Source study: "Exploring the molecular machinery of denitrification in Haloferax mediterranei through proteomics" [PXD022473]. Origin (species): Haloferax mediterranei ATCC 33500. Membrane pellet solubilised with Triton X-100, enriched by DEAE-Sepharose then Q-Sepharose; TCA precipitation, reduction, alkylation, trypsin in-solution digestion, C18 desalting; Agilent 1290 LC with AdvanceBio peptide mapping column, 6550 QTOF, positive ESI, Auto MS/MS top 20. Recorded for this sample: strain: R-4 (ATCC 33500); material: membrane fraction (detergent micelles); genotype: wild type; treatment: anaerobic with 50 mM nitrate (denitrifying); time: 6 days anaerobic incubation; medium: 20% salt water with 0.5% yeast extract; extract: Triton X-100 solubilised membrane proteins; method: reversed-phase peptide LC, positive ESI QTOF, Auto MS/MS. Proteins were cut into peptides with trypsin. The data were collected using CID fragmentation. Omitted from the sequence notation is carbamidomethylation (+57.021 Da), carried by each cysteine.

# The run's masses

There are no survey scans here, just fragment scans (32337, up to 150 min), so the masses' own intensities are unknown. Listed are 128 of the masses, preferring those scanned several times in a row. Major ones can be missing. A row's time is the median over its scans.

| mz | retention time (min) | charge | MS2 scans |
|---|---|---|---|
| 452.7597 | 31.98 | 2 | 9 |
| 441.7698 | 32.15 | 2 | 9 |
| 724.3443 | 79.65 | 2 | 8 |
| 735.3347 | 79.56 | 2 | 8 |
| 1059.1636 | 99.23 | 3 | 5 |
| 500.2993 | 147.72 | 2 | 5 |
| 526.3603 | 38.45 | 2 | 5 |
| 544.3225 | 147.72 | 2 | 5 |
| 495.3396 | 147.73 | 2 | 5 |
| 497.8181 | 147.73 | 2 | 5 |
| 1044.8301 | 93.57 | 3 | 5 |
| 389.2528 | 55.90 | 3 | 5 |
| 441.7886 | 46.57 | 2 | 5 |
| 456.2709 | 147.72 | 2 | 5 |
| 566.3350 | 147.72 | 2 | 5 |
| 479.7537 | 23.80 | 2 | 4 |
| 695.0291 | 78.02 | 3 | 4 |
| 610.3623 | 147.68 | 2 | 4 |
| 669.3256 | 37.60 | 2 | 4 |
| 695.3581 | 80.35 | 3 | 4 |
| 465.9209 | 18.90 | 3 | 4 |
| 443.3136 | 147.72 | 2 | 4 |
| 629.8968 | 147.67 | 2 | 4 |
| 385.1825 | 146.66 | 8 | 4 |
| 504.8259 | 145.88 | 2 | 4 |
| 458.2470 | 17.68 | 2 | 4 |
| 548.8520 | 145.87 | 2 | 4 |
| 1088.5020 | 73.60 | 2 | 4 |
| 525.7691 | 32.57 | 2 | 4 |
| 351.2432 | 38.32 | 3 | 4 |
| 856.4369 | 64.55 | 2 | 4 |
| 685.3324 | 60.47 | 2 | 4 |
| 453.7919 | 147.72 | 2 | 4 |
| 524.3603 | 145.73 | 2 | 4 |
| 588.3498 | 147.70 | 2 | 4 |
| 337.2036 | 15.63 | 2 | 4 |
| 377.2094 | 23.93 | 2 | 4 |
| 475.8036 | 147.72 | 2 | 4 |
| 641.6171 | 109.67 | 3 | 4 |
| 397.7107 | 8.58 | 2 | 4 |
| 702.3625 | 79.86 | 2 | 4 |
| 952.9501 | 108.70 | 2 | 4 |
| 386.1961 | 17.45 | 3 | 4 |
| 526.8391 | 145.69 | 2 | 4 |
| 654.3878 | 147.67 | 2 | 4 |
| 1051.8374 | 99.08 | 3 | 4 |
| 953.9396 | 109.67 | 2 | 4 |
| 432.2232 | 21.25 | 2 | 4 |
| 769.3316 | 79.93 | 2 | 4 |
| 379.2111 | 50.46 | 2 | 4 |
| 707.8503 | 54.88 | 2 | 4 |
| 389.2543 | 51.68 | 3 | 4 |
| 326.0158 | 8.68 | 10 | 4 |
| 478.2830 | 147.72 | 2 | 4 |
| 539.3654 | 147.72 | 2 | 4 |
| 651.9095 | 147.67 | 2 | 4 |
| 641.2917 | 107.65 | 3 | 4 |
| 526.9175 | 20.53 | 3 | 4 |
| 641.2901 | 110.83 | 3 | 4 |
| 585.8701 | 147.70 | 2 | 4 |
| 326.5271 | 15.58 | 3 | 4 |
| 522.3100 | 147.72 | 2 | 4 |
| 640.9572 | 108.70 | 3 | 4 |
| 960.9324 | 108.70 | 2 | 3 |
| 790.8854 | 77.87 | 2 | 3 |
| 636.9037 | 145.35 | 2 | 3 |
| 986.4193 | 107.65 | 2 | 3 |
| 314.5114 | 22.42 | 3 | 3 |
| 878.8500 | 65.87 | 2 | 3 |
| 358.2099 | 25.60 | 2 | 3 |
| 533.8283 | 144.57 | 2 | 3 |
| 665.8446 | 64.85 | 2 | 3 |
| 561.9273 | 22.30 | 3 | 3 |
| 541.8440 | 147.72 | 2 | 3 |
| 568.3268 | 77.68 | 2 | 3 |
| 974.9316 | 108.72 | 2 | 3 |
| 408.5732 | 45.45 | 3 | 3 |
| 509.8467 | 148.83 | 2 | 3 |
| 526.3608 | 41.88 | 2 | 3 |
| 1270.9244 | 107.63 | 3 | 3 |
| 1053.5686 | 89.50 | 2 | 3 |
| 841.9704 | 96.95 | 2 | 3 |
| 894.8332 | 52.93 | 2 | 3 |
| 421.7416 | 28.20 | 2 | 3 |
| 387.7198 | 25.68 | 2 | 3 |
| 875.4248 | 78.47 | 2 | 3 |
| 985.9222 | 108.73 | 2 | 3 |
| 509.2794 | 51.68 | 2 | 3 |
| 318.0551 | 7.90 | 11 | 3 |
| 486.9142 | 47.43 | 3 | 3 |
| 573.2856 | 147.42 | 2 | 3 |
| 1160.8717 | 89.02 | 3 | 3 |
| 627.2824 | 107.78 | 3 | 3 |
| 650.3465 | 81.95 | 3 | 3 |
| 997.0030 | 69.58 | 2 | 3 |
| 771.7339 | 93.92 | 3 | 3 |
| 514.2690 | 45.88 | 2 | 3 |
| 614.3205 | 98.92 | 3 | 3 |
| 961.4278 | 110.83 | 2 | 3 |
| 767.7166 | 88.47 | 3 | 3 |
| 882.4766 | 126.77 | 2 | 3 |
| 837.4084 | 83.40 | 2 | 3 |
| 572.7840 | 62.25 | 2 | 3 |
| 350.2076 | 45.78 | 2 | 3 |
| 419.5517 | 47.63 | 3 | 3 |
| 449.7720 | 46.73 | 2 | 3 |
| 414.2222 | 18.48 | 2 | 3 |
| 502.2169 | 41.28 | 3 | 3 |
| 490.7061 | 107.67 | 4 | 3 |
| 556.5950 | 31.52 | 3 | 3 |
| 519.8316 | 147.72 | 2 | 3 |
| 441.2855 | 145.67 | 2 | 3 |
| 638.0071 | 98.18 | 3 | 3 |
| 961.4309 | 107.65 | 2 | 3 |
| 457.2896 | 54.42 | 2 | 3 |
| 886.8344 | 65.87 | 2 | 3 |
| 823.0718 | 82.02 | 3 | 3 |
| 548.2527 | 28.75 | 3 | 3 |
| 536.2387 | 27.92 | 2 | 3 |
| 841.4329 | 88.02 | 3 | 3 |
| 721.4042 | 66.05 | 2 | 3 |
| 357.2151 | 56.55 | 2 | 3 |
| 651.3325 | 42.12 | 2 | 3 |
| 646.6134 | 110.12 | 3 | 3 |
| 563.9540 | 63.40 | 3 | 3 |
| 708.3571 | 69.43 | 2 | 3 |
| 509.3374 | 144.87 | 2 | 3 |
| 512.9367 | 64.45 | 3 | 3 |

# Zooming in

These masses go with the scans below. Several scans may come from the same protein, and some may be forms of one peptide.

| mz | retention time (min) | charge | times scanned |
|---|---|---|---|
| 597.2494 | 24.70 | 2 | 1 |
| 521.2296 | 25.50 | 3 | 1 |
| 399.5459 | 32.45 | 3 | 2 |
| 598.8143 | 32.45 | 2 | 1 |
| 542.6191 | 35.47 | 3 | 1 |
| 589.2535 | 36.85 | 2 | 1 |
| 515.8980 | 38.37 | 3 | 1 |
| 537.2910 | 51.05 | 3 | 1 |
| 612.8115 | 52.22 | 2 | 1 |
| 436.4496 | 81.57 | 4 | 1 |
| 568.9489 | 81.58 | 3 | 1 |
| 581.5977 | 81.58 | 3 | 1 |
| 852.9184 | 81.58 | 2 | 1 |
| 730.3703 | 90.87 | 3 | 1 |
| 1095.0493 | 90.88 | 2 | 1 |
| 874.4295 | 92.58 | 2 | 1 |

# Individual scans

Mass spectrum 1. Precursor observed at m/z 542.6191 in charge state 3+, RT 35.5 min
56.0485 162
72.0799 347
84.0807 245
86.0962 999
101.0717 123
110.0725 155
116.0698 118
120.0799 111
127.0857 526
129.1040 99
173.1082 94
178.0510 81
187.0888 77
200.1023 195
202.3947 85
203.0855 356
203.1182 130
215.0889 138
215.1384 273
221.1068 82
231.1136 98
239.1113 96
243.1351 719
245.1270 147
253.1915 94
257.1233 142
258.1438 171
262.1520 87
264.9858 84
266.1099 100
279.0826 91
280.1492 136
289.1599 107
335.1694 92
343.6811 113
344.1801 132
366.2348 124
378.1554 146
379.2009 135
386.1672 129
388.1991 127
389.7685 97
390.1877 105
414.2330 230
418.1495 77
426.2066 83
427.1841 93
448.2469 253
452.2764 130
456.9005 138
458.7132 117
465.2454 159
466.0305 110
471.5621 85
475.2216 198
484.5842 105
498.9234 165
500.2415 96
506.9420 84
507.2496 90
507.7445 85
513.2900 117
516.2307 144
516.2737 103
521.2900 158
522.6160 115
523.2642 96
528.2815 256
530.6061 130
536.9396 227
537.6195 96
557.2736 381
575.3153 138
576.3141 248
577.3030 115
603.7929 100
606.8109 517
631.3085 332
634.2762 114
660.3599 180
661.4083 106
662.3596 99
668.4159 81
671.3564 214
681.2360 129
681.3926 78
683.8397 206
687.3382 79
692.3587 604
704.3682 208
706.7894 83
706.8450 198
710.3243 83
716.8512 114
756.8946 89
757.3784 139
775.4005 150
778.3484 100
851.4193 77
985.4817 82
Assigned peaks: y3 289.1599; y5 475.2216; y7 631.3085; y8 778.3484; y10(2+) 507.7445; y11(2+) 557.2736; y12(2+) 606.8109; y13(2+) 692.3587; y14(2+) 756.8946; b2 243.1351; b3 414.2330; b10(2+) 576.3141; y13-CH4SO(2+) 660.3599; y13-NH3(2+) 683.8397; a2 215.1384; precursor-NH3(3+) 536.9396; imm. V 72.0799; imm. L/I 86.0962; imm. H 110.0725
ID: IEK[+43.0058]VVVHM[+15.9949]GVGEGGR
Confidence: fairly confident
From: Large ribosomal subunit protein uL5 (rpl5, P50557)

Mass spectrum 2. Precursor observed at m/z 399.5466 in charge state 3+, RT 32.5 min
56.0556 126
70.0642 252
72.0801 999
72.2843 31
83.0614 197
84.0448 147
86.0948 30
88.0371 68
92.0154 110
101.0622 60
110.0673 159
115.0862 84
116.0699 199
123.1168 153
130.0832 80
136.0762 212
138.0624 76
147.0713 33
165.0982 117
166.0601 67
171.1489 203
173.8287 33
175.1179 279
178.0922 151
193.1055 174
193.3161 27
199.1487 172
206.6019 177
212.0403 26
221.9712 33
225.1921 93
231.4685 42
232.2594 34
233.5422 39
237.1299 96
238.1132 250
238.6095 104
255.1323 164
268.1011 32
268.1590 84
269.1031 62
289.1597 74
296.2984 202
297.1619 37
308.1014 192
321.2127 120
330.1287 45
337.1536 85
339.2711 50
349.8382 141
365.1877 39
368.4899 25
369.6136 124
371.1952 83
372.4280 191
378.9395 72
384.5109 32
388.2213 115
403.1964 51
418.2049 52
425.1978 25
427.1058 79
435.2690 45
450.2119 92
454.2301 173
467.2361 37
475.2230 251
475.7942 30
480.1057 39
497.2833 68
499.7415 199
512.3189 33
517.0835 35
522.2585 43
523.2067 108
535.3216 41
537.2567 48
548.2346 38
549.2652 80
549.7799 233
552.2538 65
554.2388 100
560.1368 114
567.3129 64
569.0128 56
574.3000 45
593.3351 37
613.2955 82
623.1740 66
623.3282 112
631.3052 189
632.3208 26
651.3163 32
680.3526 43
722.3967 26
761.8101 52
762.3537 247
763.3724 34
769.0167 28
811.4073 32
Compared with scan 1, this peptide measures about 429.22 Da lighter. Shared peaks include scan 1's y3, y5 and y7.
Assigned peaks: y1 175.1179; y3 289.1597; y4 418.2049; y5 475.2230; y5(2+) 238.1132; y7 631.3052; y8 762.3537; y9(2+) 450.2119; y10(2+) 499.7415; b4 435.2690; b6 623.3282; b7 722.3967; y7-H2O 613.2955; a2 171.1489; imm. V 72.0801; imm. E-H2O 84.0448
ID: VVVHMGVGEGGR
Confidence: confident
From: Large ribosomal subunit protein uL5 (rpl5, P50557)

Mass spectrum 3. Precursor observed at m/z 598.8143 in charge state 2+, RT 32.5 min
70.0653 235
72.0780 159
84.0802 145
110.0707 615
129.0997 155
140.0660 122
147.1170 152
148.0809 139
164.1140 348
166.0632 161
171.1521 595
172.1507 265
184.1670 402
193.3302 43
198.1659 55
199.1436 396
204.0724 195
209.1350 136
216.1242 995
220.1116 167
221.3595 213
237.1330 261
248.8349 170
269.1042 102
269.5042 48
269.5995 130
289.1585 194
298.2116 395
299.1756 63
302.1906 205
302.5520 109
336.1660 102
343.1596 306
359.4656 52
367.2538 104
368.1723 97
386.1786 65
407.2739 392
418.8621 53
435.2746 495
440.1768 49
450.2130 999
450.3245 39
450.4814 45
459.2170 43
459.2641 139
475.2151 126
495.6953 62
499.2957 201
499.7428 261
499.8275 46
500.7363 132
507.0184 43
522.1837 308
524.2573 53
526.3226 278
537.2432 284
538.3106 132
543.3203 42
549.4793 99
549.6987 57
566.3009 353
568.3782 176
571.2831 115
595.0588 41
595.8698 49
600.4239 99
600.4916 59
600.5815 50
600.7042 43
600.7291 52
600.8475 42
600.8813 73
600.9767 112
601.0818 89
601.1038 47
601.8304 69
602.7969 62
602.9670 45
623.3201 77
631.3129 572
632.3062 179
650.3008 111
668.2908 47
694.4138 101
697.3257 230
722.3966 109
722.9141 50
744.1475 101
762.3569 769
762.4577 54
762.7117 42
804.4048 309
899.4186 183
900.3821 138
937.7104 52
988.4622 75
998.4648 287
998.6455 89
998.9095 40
Same neutral mass as scan 2, at another charge and at about the same time. The peaks in common include that scan's b4, b7, y3, y7, y8, y9(2+) and y10(2+).
Assigned peaks: y3 289.1585; y7 631.3129; y8 762.3569; y9 899.4186; y9(2+) 450.2130; y10 998.4648; y10(2+) 499.7428; b2 199.1436; b3 298.2116; b4 435.2746; b5 566.3009; b7 722.3966; a2 171.1521; a4 407.2739; int GVGE 343.1596; int VHM 368.1723; imm. V 72.0780; imm. H 110.0707
ID: VVVHMGVGEGGR
Confidence: confident
From: Large ribosomal subunit protein uL5 (rpl5, P50557)

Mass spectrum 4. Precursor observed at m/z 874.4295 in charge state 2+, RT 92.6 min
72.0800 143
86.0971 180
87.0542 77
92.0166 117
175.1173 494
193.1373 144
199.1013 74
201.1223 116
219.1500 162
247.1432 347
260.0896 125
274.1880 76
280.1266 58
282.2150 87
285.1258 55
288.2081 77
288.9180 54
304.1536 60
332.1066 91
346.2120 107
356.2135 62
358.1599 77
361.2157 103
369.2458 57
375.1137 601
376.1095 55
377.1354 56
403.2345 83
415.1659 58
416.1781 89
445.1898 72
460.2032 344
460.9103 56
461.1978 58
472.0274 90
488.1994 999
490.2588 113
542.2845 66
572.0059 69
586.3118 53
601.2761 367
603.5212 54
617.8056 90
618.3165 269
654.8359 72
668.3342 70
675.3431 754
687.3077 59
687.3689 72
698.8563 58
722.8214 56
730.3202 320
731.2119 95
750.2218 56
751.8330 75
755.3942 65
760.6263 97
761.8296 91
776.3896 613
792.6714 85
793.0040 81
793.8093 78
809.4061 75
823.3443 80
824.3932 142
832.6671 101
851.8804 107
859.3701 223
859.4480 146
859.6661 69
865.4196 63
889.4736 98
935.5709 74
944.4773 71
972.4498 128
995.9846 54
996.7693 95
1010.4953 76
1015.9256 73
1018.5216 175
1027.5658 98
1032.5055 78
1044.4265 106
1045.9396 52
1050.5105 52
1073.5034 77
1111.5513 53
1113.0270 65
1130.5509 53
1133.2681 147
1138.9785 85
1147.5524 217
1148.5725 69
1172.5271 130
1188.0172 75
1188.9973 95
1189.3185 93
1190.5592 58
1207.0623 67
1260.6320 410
Assigned peaks: y1 175.1173; y2 274.1880; y3 361.2157; y4 490.2588; y5 618.3165; y6 675.3431; y7 776.3896; y8 889.4736; y9 1018.5216; y10 1147.5524; y11 1260.6320; y12(2+) 687.3689; y14(2+) 809.4061; b2 260.0896; b3 375.1137; b4 488.1994; b5 601.2761; b6 730.3202; b7 859.3701; b8 972.4498; b9 1073.5034; y10-NH3 1130.5509; a4 460.2032; precursor-H2O(2+) 865.4196; int EDI 358.1599; int TGQE 416.1781; imm. V 72.0800; imm. L/I 86.0971
ID: [+43.0058]-SEDILEEITGQESVR
Confidence: fairly confident
From: Large ribosomal subunit protein uL5 (rpl5, P50557)

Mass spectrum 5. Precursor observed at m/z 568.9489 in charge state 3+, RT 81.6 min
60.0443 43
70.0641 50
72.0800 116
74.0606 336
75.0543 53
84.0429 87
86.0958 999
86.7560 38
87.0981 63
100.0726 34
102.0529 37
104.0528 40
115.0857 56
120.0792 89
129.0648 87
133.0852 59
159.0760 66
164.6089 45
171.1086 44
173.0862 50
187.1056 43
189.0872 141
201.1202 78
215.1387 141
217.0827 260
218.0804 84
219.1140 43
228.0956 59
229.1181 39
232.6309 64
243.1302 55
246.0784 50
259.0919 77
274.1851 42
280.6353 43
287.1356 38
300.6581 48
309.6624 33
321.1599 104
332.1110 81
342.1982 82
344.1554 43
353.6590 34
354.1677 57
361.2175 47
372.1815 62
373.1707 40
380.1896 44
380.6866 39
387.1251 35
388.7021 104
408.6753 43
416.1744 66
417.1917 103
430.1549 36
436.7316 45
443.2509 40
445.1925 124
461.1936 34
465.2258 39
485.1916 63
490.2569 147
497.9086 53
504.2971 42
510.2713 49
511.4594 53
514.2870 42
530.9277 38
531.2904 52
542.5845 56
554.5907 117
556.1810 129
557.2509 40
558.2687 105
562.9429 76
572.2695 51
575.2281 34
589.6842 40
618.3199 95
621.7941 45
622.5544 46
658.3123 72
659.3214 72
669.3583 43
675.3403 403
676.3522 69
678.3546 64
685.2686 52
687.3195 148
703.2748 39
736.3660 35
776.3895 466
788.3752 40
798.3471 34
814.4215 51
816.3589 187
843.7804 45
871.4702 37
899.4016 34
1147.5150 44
Against scan 4, this peptide measures about 43.02 Da lighter. Recurring here: that scan's y2, y3, y4, y5, y6 and y7. Shifted by that mass: that scan's b5 to 558.2687, b7 to 816.3589.
Assigned peaks: y2 274.1851; y3 361.2175; y4 490.2569; y5 618.3199; y5(2+) 309.6624; y6 675.3403; y7 776.3895; y7(2+) 388.7021; b2 217.0827; b3 332.1110; b4 445.1925; b5 558.2687; b6 687.3195; b7 816.3589; y5-H2O(2+) 300.6581; y6-NH3 658.3123; y7-NH3(2+) 380.1896; y8-H2O 871.4702; y8-NH3(2+) 436.7316; y12-H2O(2+) 678.3546; y13-NH3(2+) 736.3660; b7-H2O 798.3471; a1 60.0443; a2 189.0872; a6 659.3214; precursor-H2O(3+) 562.9429; int TG 159.0760; int SV 187.1056; int IT 215.1387; int DI 229.1181; int EE 259.0919; int TGQ 287.1356; int TGQE 416.1744; imm. V 72.0800; imm. T 74.0606; imm. E-H2O 84.0429; imm. L/I 86.0958; imm. L/I iso1 87.0981
ID: SEDILEEITGQESVR
Confidence: confident
From: Large ribosomal subunit protein uL5 (rpl5, P50557)

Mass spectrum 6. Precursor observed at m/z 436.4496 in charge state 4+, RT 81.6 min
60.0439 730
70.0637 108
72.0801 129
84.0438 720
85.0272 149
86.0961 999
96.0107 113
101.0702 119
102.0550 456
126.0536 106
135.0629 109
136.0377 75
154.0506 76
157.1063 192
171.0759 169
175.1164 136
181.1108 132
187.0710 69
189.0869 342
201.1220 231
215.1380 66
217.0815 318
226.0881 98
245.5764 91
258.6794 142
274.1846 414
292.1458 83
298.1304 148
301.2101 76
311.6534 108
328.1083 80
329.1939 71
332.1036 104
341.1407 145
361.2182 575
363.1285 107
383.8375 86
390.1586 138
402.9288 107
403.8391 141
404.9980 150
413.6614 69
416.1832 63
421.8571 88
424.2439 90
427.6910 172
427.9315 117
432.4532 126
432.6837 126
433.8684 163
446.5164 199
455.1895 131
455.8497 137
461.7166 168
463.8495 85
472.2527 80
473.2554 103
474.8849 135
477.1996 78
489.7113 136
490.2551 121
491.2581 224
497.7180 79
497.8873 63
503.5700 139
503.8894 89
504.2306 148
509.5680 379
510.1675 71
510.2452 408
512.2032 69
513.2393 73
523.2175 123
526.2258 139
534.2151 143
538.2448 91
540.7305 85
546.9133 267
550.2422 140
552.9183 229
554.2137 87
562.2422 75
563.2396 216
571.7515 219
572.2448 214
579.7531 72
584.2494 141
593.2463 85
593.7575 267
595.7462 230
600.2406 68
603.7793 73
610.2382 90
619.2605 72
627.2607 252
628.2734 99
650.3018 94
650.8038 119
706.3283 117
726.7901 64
Relative to scan 5, this peptide measures about 37.94 Da heavier. Shared peaks include scan 5's b2, b3, y2, y3 and y4.
Assigned peaks: y1 175.1164; y2 274.1846; y3 361.2182; y3(2+) 181.1108; y4 490.2551; y10(2+) 593.2463; y12(2+) 706.3283; b2 217.0815; b3 332.1036; y1-H2O 157.1063; y4-H2O 472.2527; y10-H2O(2+) 584.2494; a1 60.0439; a2 189.0869; imm. V 72.0801; imm. E-H2O 84.0438; imm. L/I 86.0961; imm. Q 101.0702; imm. E 102.0550
ID: SEDILEEITGQESVR, carrying a calcium ion in place of two protons (+37.947 Da) at an undetermined site
Confidence: fairly confident
From: Large ribosomal subunit protein uL5 (rpl5, P50557)

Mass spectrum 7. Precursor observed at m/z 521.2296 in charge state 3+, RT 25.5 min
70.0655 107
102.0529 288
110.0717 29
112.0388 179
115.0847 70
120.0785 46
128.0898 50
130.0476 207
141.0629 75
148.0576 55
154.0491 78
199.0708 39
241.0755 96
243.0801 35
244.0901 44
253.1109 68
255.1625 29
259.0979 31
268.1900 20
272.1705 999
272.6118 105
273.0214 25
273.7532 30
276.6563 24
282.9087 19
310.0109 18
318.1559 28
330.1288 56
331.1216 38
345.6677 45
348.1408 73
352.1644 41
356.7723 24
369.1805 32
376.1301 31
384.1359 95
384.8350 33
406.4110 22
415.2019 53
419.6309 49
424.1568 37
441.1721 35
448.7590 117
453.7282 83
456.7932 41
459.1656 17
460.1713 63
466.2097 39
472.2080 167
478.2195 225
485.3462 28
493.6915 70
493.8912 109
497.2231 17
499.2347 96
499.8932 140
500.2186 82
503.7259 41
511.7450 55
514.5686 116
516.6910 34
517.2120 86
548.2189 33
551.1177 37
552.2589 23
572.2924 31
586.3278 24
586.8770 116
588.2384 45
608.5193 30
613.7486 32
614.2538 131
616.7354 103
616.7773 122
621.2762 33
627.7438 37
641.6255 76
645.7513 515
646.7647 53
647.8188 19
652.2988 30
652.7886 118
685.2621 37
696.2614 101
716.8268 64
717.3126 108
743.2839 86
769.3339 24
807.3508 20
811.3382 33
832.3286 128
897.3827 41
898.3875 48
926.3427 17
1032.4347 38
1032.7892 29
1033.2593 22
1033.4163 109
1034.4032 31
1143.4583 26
Assigned peaks: y2 272.1705; y5(2+) 345.6677; y8(2+) 552.2589; y9(2+) 616.7773; y10(2+) 652.2988; y11(2+) 716.8268; b1 130.0476; b3 330.1288; b4 459.1656; b9(2+) 588.2384; b10(2+) 645.7513; precursor-CH4SO(3+) 499.8932; imm. P 70.0655; imm. H 110.0717; imm. F 120.0785
ID: [+42.0106]-SEAEFHEM[+15.9949]RDPR
Confidence: confident
From: Large ribosomal subunit protein uL5 (rpl5, P50557)

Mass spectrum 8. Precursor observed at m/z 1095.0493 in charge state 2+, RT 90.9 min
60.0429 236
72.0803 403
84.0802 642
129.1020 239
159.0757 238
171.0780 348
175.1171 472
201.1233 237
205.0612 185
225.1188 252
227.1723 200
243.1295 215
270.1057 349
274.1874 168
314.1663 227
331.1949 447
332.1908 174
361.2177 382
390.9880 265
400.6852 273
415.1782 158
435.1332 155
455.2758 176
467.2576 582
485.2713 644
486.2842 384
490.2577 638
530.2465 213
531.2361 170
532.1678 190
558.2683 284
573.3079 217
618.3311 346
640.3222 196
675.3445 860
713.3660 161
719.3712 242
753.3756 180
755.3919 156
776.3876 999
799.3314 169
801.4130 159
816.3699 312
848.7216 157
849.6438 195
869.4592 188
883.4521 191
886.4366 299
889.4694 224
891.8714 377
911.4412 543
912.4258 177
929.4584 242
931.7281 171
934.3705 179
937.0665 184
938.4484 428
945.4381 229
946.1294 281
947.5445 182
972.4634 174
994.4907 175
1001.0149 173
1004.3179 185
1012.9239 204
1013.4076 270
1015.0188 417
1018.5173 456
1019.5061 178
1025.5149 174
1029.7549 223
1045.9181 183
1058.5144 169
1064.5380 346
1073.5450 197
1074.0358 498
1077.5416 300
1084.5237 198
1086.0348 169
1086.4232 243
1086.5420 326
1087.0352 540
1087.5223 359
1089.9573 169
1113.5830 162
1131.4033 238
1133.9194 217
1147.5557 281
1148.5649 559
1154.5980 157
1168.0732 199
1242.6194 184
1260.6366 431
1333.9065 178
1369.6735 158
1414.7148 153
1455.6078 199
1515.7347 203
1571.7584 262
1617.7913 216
Compared with scan 4, this peptide measures about 441.24 Da heavier. Recurring here: that scan's y4, y5, y6, y7, y8, y9, y10 and y11. Shifted by that mass: scan 4's b3 to 816.3699 (b7 here), b4 to 929.4584 (b8 here).
Assigned peaks: y1 175.1171; y2 274.1874; y3 361.2177; y4 490.2577; y5 618.3311; y6 675.3445; y7 776.3876; y8 889.4694; y9 1018.5173; y10 1147.5557; y11 1260.6366; y14 1617.7913; b2 243.1295; b3 314.1663; b4 485.2713; b7 816.3699; b8 929.4584; b14 1571.7584; y11-H2O 1242.6194; b4-H2O 467.2576; b7-NH3 799.3314; b8-H2O 911.4412; b8-NH3 912.4258; b9-NH3 1025.5149; precursor-H2O(2+) 1086.0348; precursor-NH3(2+) 1086.5420; imm. S 60.0429; imm. V 72.0803; precursor-NH3(2+) iso1 1087.0352
ID: ELAK[+43.0058]SEDILEEITGQESVR
Confidence: fairly confident
From: Large ribosomal subunit protein uL5 (rpl5, P50557)

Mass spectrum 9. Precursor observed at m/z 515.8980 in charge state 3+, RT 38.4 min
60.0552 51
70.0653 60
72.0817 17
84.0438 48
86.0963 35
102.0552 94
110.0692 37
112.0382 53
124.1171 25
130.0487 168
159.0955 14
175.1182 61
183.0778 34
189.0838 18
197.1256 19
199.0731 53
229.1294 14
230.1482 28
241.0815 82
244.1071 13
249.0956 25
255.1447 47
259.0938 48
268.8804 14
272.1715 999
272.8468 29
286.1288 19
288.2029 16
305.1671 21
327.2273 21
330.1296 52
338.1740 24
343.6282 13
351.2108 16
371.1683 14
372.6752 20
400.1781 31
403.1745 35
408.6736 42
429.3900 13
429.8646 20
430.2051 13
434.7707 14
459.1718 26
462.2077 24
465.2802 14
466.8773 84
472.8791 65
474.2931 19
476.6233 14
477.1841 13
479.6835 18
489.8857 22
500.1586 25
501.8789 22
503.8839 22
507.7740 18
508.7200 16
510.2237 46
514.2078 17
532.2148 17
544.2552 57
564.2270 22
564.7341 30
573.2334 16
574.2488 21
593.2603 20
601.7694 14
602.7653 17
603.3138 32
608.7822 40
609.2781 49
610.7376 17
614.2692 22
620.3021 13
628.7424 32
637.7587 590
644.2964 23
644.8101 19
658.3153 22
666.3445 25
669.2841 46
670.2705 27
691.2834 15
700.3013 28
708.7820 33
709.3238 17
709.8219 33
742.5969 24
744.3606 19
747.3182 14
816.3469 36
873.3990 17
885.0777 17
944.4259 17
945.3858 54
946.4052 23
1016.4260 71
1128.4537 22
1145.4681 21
Relative to scan 7, the neutral mass is about 15.99 Da lighter. Recurring here: that scan's b1, b3, b4 and y2. Moved by the same mass, divided by the ion's charge: scan 7's b10(2+) to 637.7587, y8(2+) to 544.2552, y9(2+) to 608.7822, y10(2+) to 644.2964.
Assigned peaks: y1 175.1182; y2 272.1715; y8(2+) 544.2552; y9(2+) 608.7822; y10(2+) 644.2964; y10(3+) 429.8646; y11(3+) 472.8791; b1 130.0487; b2 259.0938; b3 330.1296; b4 459.1718; b10(2+) 637.7587; y2-NH3 255.1447; y7-NH3(2+) 462.2077; y11-NH3(2+) 700.3013; b2-H2O 241.0815; b10-H2O(2+) 628.7424; a1 102.0552; precursor-NH3(3+) 510.2237; int MRD 403.1745; int EMRD 532.2148; imm. P 70.0653; imm. E-H2O 84.0438; imm. H 110.0692; y9(2+) iso1 609.2781
ID: [+42.0106]-SEAEFHEMRDPR
Confidence: confident
From: Large ribosomal subunit protein uL5 (rpl5, P50557)

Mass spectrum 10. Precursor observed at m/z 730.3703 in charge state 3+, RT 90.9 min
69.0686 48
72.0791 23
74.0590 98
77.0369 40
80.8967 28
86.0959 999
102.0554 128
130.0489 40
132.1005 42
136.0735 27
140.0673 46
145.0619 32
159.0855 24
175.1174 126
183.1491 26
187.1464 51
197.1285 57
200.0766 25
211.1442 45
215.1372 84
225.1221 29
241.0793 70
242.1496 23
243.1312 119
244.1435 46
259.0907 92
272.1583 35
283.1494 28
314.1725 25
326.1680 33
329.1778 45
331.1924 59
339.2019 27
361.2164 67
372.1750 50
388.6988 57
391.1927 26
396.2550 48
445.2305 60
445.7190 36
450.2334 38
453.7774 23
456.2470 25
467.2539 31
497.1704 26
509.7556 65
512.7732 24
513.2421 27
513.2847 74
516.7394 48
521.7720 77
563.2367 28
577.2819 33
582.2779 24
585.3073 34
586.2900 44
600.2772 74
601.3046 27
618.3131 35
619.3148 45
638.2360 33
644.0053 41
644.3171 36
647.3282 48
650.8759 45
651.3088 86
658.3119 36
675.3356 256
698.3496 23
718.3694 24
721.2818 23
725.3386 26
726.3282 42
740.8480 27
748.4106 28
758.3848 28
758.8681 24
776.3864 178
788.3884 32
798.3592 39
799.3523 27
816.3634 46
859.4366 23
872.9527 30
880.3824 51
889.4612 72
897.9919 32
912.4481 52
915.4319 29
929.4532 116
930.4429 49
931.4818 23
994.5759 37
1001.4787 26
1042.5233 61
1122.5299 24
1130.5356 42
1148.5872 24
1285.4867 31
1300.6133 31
Same neutral mass as scan 8, in a different charge state and at about the same time. Recurring here: scan 8's b3, b7, b8, y1, y3, y6, y7 and y8.
Assigned peaks: y1 175.1174; y3 361.2164; y5 618.3131; y6 675.3356; y7 776.3864; y7(2+) 388.6988; y8 889.4612; y8(2+) 445.2305; y9(2+) 509.7556; b2 243.1312; b3 314.1725; b7 816.3634; b8 929.4532; b9 1042.5233; b9(2+) 521.7720; b10(2+) 586.2900; b11 1300.6133; y6-NH3 658.3119; y7-H2O 758.3848; y9-NH3 1001.4787; y10-NH3 1130.5356; b2-H2O 225.1221; b4-H2O 467.2539; b7-H2O 798.3592; b7-NH3 799.3523; b9-H2O(2+) 512.7732; b10-H2O(2+) 577.2819; b12-H2O(2+) 698.3496; a1 102.0554; a2 215.1372; int EE-H2O 241.0793; int EE 259.0907; int ITG 272.1583; int LEE 372.1750; imm. V 72.0791; imm. T 74.0590; imm. L/I 86.0959
ID: ELAK[+43.0058]SEDILEEITGQESVR
Confidence: leaning
From: Large ribosomal subunit protein uL5 (rpl5, P50557), if the peptide is right

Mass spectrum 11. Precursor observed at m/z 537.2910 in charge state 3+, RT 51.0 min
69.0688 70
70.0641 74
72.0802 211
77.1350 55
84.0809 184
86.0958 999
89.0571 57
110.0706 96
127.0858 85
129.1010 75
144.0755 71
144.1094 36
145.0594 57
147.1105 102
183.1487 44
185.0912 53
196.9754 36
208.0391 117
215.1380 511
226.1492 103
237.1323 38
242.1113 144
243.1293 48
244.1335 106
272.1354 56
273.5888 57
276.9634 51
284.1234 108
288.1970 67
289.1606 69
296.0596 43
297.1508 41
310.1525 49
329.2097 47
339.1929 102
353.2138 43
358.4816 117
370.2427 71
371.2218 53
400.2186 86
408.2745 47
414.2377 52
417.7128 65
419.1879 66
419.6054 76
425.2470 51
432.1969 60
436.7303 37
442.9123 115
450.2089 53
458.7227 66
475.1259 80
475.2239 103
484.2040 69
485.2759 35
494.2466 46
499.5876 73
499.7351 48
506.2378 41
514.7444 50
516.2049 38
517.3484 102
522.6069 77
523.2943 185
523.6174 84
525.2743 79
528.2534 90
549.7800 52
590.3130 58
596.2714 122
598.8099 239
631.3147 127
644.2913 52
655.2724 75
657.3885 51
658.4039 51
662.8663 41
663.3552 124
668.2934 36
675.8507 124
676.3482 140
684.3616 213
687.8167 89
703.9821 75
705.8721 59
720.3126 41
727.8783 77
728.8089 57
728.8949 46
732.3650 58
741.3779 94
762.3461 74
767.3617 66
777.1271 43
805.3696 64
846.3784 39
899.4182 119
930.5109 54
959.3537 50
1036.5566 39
Relative to scan 1, the neutral mass is about 15.98 Da lighter. Recurring here: that scan's b2, b3, y3, y5 and y7. Shifted by that mass, divided by the ion's charge: that scan's y8 to 762.3461, y12(2+) to 598.8099, y13(2+) to 684.3616.
Assigned peaks: y3 289.1606; y5 475.2239; y7 631.3147; y8 762.3461; y9 899.4182; y9(2+) 450.2089; y12(2+) 598.8099; y13(2+) 684.3616; y14(3+) 499.5876; b2 243.1293; b3 414.2377; b9 1036.5566; y3-NH3 272.1354; y13-NH3(2+) 675.8507; a2 215.1380; int K[+43.0058]VV 370.2427; int EK[+43.0058]V 400.2186; imm. V 72.0802; imm. L/I 86.0958; imm. H 110.0706; y13-NH3(2+) iso1 676.3482
ID: IEK[+43.0058]VVVHMGVGEGGR
Confidence: fairly confident
From: Large ribosomal subunit protein uL5 (rpl5, P50557)

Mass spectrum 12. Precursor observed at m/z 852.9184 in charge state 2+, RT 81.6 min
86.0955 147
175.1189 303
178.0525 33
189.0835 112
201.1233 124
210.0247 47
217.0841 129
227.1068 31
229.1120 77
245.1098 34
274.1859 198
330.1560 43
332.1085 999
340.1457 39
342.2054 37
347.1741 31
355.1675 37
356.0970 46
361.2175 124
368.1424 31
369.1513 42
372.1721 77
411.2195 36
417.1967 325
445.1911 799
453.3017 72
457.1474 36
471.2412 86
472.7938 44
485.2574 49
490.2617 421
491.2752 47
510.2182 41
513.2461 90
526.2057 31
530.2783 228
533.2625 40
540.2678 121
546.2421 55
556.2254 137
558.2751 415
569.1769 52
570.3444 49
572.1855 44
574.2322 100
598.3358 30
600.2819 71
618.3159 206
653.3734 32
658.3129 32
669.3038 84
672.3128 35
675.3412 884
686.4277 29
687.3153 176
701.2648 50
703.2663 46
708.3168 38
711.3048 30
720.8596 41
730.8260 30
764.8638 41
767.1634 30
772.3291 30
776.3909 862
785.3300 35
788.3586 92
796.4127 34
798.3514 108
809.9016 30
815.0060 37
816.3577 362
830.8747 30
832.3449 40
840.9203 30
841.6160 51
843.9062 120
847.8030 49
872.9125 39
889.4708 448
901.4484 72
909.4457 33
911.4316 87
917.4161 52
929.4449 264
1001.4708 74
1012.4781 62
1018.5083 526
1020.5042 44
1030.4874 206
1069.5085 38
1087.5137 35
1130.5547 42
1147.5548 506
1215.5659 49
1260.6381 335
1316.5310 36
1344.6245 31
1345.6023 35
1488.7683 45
The same neutral mass as scan 5, at another charge and at about the same time. Shared peaks include scan 5's b6, b7, y2, y3, y4, y5, y6 and y7.
Assigned peaks: y1 175.1189; y2 274.1859; y3 361.2175; y4 490.2617; y5 618.3159; y6 675.3412; y7 776.3909; y8 889.4708; y9 1018.5083; y10 1147.5548; y11 1260.6381; y13 1488.7683; b2 217.0841; b3 332.1085; b4 445.1911; b5 558.2751; b6 687.3153; b7 816.3577; b8 929.4449; b9 1030.4874; b10 1087.5137; b11 1215.5659; b12 1344.6245; y6-NH3 658.3129; y9-NH3 1001.4708; b5-H2O 540.2678; b6-H2O 669.3038; b7-H2O 798.3514; b8-H2O 911.4316; b9-H2O 1012.4781; b10-H2O 1069.5085; a2 189.0835; a4 417.1967; a5 530.2783; a8 901.4484; precursor-H2O(2+) 843.9062; int LEE 372.1721; int EDIL 471.2412; int ILEE 485.2574; imm. L/I 86.0955
ID: SEDILEEITGQESVR
Confidence: confident
From: Large ribosomal subunit protein uL5 (rpl5, P50557)

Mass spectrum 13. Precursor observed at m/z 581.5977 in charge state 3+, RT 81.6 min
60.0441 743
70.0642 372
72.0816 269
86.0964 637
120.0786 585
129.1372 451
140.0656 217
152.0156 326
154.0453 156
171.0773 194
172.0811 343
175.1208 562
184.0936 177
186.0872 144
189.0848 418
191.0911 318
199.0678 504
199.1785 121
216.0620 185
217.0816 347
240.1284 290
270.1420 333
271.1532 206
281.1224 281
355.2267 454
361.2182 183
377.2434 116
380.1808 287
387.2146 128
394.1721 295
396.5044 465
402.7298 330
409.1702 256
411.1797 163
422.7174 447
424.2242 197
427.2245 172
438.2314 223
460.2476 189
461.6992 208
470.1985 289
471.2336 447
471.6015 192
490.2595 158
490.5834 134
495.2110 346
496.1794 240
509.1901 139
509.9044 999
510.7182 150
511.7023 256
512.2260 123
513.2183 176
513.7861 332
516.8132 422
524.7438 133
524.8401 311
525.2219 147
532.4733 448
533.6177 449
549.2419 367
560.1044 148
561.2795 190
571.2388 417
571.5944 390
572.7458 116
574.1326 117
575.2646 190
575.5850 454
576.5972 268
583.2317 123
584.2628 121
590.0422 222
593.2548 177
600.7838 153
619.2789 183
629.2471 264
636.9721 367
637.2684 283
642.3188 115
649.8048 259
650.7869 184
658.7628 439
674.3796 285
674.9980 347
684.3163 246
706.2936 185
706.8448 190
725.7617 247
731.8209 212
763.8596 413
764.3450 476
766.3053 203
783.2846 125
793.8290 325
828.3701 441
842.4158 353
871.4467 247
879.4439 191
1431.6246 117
The same neutral mass as scan 6, at another charge and at about the same time. A modification may sit on another residue here, which would move the fragments between the two sites. Recurring here: that scan's b2, y1, y3, y4 and y10(2+).
Assigned peaks: y1 175.1208; y3 361.2182; y4 490.2595; y10(2+) 593.2548; y11(2+) 649.8048; y13(2+) 763.8596; y14(2+) 828.3701; b2 217.0816; y7-NH3(2+) 380.1808; y8-H2O 871.4467; y10-H2O(2+) 584.2628; b2-H2O 199.0678; a1 60.0441; a2 189.0848; precursor-H2O(3+) 575.5850; int DILE[+37.9469] 509.1901; imm. V 72.0816; imm. L/I 86.0964
ID: SEDILEEITGQESVR + a calcium ion in place of two protons (+37.947 Da) (site open)
Confidence: fairly confident
From: Large ribosomal subunit protein uL5 (rpl5, P50557)

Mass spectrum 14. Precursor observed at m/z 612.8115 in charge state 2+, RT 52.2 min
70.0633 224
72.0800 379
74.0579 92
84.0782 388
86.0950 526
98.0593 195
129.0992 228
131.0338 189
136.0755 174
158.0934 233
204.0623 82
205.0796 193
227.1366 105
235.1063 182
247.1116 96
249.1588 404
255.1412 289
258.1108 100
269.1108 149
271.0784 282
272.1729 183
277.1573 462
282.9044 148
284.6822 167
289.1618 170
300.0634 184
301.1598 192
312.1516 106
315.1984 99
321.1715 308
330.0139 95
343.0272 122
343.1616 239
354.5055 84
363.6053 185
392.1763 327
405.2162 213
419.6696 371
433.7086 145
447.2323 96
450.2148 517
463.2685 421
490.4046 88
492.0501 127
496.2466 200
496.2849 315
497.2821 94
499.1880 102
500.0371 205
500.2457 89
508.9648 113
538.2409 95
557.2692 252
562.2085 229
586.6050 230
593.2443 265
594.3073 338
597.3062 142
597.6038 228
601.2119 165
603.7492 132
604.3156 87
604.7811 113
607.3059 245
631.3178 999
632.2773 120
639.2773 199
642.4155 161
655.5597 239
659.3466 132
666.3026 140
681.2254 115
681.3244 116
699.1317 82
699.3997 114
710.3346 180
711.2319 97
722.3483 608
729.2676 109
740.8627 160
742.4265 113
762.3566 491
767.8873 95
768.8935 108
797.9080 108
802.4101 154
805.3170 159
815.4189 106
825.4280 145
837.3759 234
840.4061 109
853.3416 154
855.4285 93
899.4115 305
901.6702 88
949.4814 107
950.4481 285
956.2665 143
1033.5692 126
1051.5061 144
Assigned peaks: y3 289.1618; y7 631.3178; y8 762.3566; y9 899.4115; y9(2+) 450.2148; b2 227.1366; b4 463.2685; b5 594.3073; y1-NH3 158.0934; y6-NH3 557.2692; int GVGE 343.1616; imm. V 72.0800
ID: [+27.9949]-VVVHMGVGEGGR
Confidence: doubtful
From: Large ribosomal subunit protein uL5 (rpl5, P50557), if the peptide is right

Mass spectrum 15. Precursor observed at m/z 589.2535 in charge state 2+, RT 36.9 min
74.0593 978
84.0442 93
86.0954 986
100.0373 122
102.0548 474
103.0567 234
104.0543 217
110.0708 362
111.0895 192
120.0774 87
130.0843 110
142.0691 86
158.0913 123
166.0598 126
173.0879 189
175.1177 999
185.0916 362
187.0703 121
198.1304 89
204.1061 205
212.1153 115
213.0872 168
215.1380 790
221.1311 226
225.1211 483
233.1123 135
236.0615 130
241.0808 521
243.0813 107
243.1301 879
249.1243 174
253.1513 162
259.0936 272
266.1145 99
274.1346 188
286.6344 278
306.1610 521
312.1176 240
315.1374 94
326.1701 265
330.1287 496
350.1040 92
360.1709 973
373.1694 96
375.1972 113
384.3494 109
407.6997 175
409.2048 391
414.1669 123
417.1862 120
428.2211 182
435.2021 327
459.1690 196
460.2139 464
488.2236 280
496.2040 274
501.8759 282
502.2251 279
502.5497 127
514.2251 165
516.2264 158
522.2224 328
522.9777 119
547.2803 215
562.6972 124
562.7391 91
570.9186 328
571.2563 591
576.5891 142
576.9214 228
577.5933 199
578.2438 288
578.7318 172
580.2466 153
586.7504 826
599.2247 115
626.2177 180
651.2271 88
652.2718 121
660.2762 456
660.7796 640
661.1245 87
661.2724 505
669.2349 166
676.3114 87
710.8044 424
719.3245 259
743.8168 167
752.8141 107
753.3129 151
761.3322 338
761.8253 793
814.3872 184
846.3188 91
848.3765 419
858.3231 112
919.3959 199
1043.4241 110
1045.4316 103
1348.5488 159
Against scan 9, this peptide measures about 368.18 Da lighter. The peaks in common include scan 9's b2, b3, b4 and y1. Shifted by that mass, divided by the ion's charge: scan 9's y8(2+) to 360.1709 (y5(2+) here), y10(2+) to 460.2139 (y7(2+) here).
Assigned peaks: y1 175.1177; y2 306.1610; y3 435.2021; y4(2+) 286.6344; y5 719.3245; y5(2+) 360.1709; y6 848.3765; y7 919.3959; y7(2+) 460.2139; b2 259.0936; b3 330.1287; b4 459.1690; y1-NH3 158.0913; y3-H2O 417.1862; y8-NH3(2+) 516.2264; b2-H2O 241.0808; b3-H2O 312.1176; a1 102.0548; precursor-H2O(2+) 580.2466; imm. E-H2O 84.0442; imm. M 104.0543; imm. H 110.0708
ID: [+42.0106]-SEAEFHEMR
Confidence: confident
From: Large ribosomal subunit protein uL5 (rpl5, P50557)

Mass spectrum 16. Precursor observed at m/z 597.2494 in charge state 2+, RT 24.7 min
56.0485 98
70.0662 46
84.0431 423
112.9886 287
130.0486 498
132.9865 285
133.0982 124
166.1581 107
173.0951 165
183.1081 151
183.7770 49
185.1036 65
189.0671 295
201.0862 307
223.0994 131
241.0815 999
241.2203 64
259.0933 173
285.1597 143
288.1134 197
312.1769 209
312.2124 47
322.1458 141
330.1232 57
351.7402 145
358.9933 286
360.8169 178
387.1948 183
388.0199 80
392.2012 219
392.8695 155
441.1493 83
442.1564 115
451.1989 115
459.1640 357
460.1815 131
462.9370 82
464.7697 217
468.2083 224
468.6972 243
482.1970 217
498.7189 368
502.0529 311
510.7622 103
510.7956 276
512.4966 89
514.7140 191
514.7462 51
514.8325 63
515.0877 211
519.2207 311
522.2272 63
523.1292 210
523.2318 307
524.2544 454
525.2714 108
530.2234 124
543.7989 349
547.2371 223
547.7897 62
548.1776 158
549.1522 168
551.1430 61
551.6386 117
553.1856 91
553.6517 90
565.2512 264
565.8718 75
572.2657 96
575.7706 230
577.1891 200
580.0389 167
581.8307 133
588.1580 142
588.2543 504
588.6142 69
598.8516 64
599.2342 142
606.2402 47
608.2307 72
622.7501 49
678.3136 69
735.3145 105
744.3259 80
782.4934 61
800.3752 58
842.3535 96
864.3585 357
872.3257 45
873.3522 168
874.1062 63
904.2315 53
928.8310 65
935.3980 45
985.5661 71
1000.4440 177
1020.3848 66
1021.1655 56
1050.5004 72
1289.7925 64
Against scan 15, this peptide measures about 15.99 Da heavier. Shared peaks include scan 15's b2, b3 and b4. Moved by the same mass: scan 15's y2 to 322.1458, y3 to 451.1989, y5 to 735.3145, y6 to 864.3585, y7 to 935.3980.
Assigned peaks: y2 322.1458; y3 451.1989; y4 588.2543; y5 735.3145; y6 864.3585; y7 935.3980; y7(2+) 468.2083; b1 130.0486; b2 259.0933; b3 330.1232; b4 459.1640; b5 606.2402; b7 872.3257; y3-CH4SO 387.1948; y4-CH4SO 524.2544; y8-CH4SO 1000.4440; b2-H2O 241.0815; b4-H2O 441.1493; imm. E-H2O 84.0431
ID: [+42.0106]-SEAEFHEM[+15.9949]R
Confidence: confident
From: Large ribosomal subunit protein uL5 (rpl5, P50557)

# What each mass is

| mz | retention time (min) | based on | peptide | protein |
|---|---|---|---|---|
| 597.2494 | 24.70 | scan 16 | [+42.0106]-SEAEFHEM[+15.9949]R | rpl5 |
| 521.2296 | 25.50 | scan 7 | [+42.0106]-SEAEFHEM[+15.9949]RDPR | rpl5 |
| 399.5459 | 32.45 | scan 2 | VVVHMGVGEGGR | rpl5 |
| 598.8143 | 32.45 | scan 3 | VVVHMGVGEGGR | rpl5 |
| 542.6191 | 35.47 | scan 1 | IEK[+43.0058]VVVHM[+15.9949]GVGEGGR | rpl5 |
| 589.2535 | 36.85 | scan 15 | [+42.0106]-SEAEFHEMR | rpl5 |
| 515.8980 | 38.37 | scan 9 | [+42.0106]-SEAEFHEMRDPR | rpl5 |
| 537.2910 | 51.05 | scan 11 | IEK[+43.0058]VVVHMGVGEGGR | rpl5 |
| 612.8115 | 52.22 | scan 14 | [+27.9949]-VVVHMGVGEGGR (only a guess) | rpl5, if the peptide is right |
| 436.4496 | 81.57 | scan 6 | SEDILEEITGQESVR and a calcium ion in place of two protons (+37.947 Da), position not fixed by the fragments | rpl5 |
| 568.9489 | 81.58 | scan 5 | SEDILEEITGQESVR | rpl5 |
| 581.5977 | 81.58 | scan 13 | SEDILEEITGQESVR with a calcium ion in place of two protons (+37.947 Da); the site is not settled | rpl5 |
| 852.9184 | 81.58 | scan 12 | SEDILEEITGQESVR | rpl5 |
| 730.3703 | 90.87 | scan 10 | ELAK[+43.0058]SEDILEEITGQESVR (uncertain) | rpl5, if the peptide is right |
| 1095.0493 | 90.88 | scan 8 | ELAK[+43.0058]SEDILEEITGQESVR | rpl5 |
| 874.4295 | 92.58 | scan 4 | [+43.0058]-SEDILEEITGQESVR | rpl5 |

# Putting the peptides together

- Scans 1, 2, 3, 4, 5, 6, 7, 8, 9, 11, 12, 13, 15 and 16: 6 peptides of Large ribosomal subunit protein uL5 (rpl5, P50557). These scans cover residues 2-47 of its 172 residues. Scans 10 and 14 may belong here too.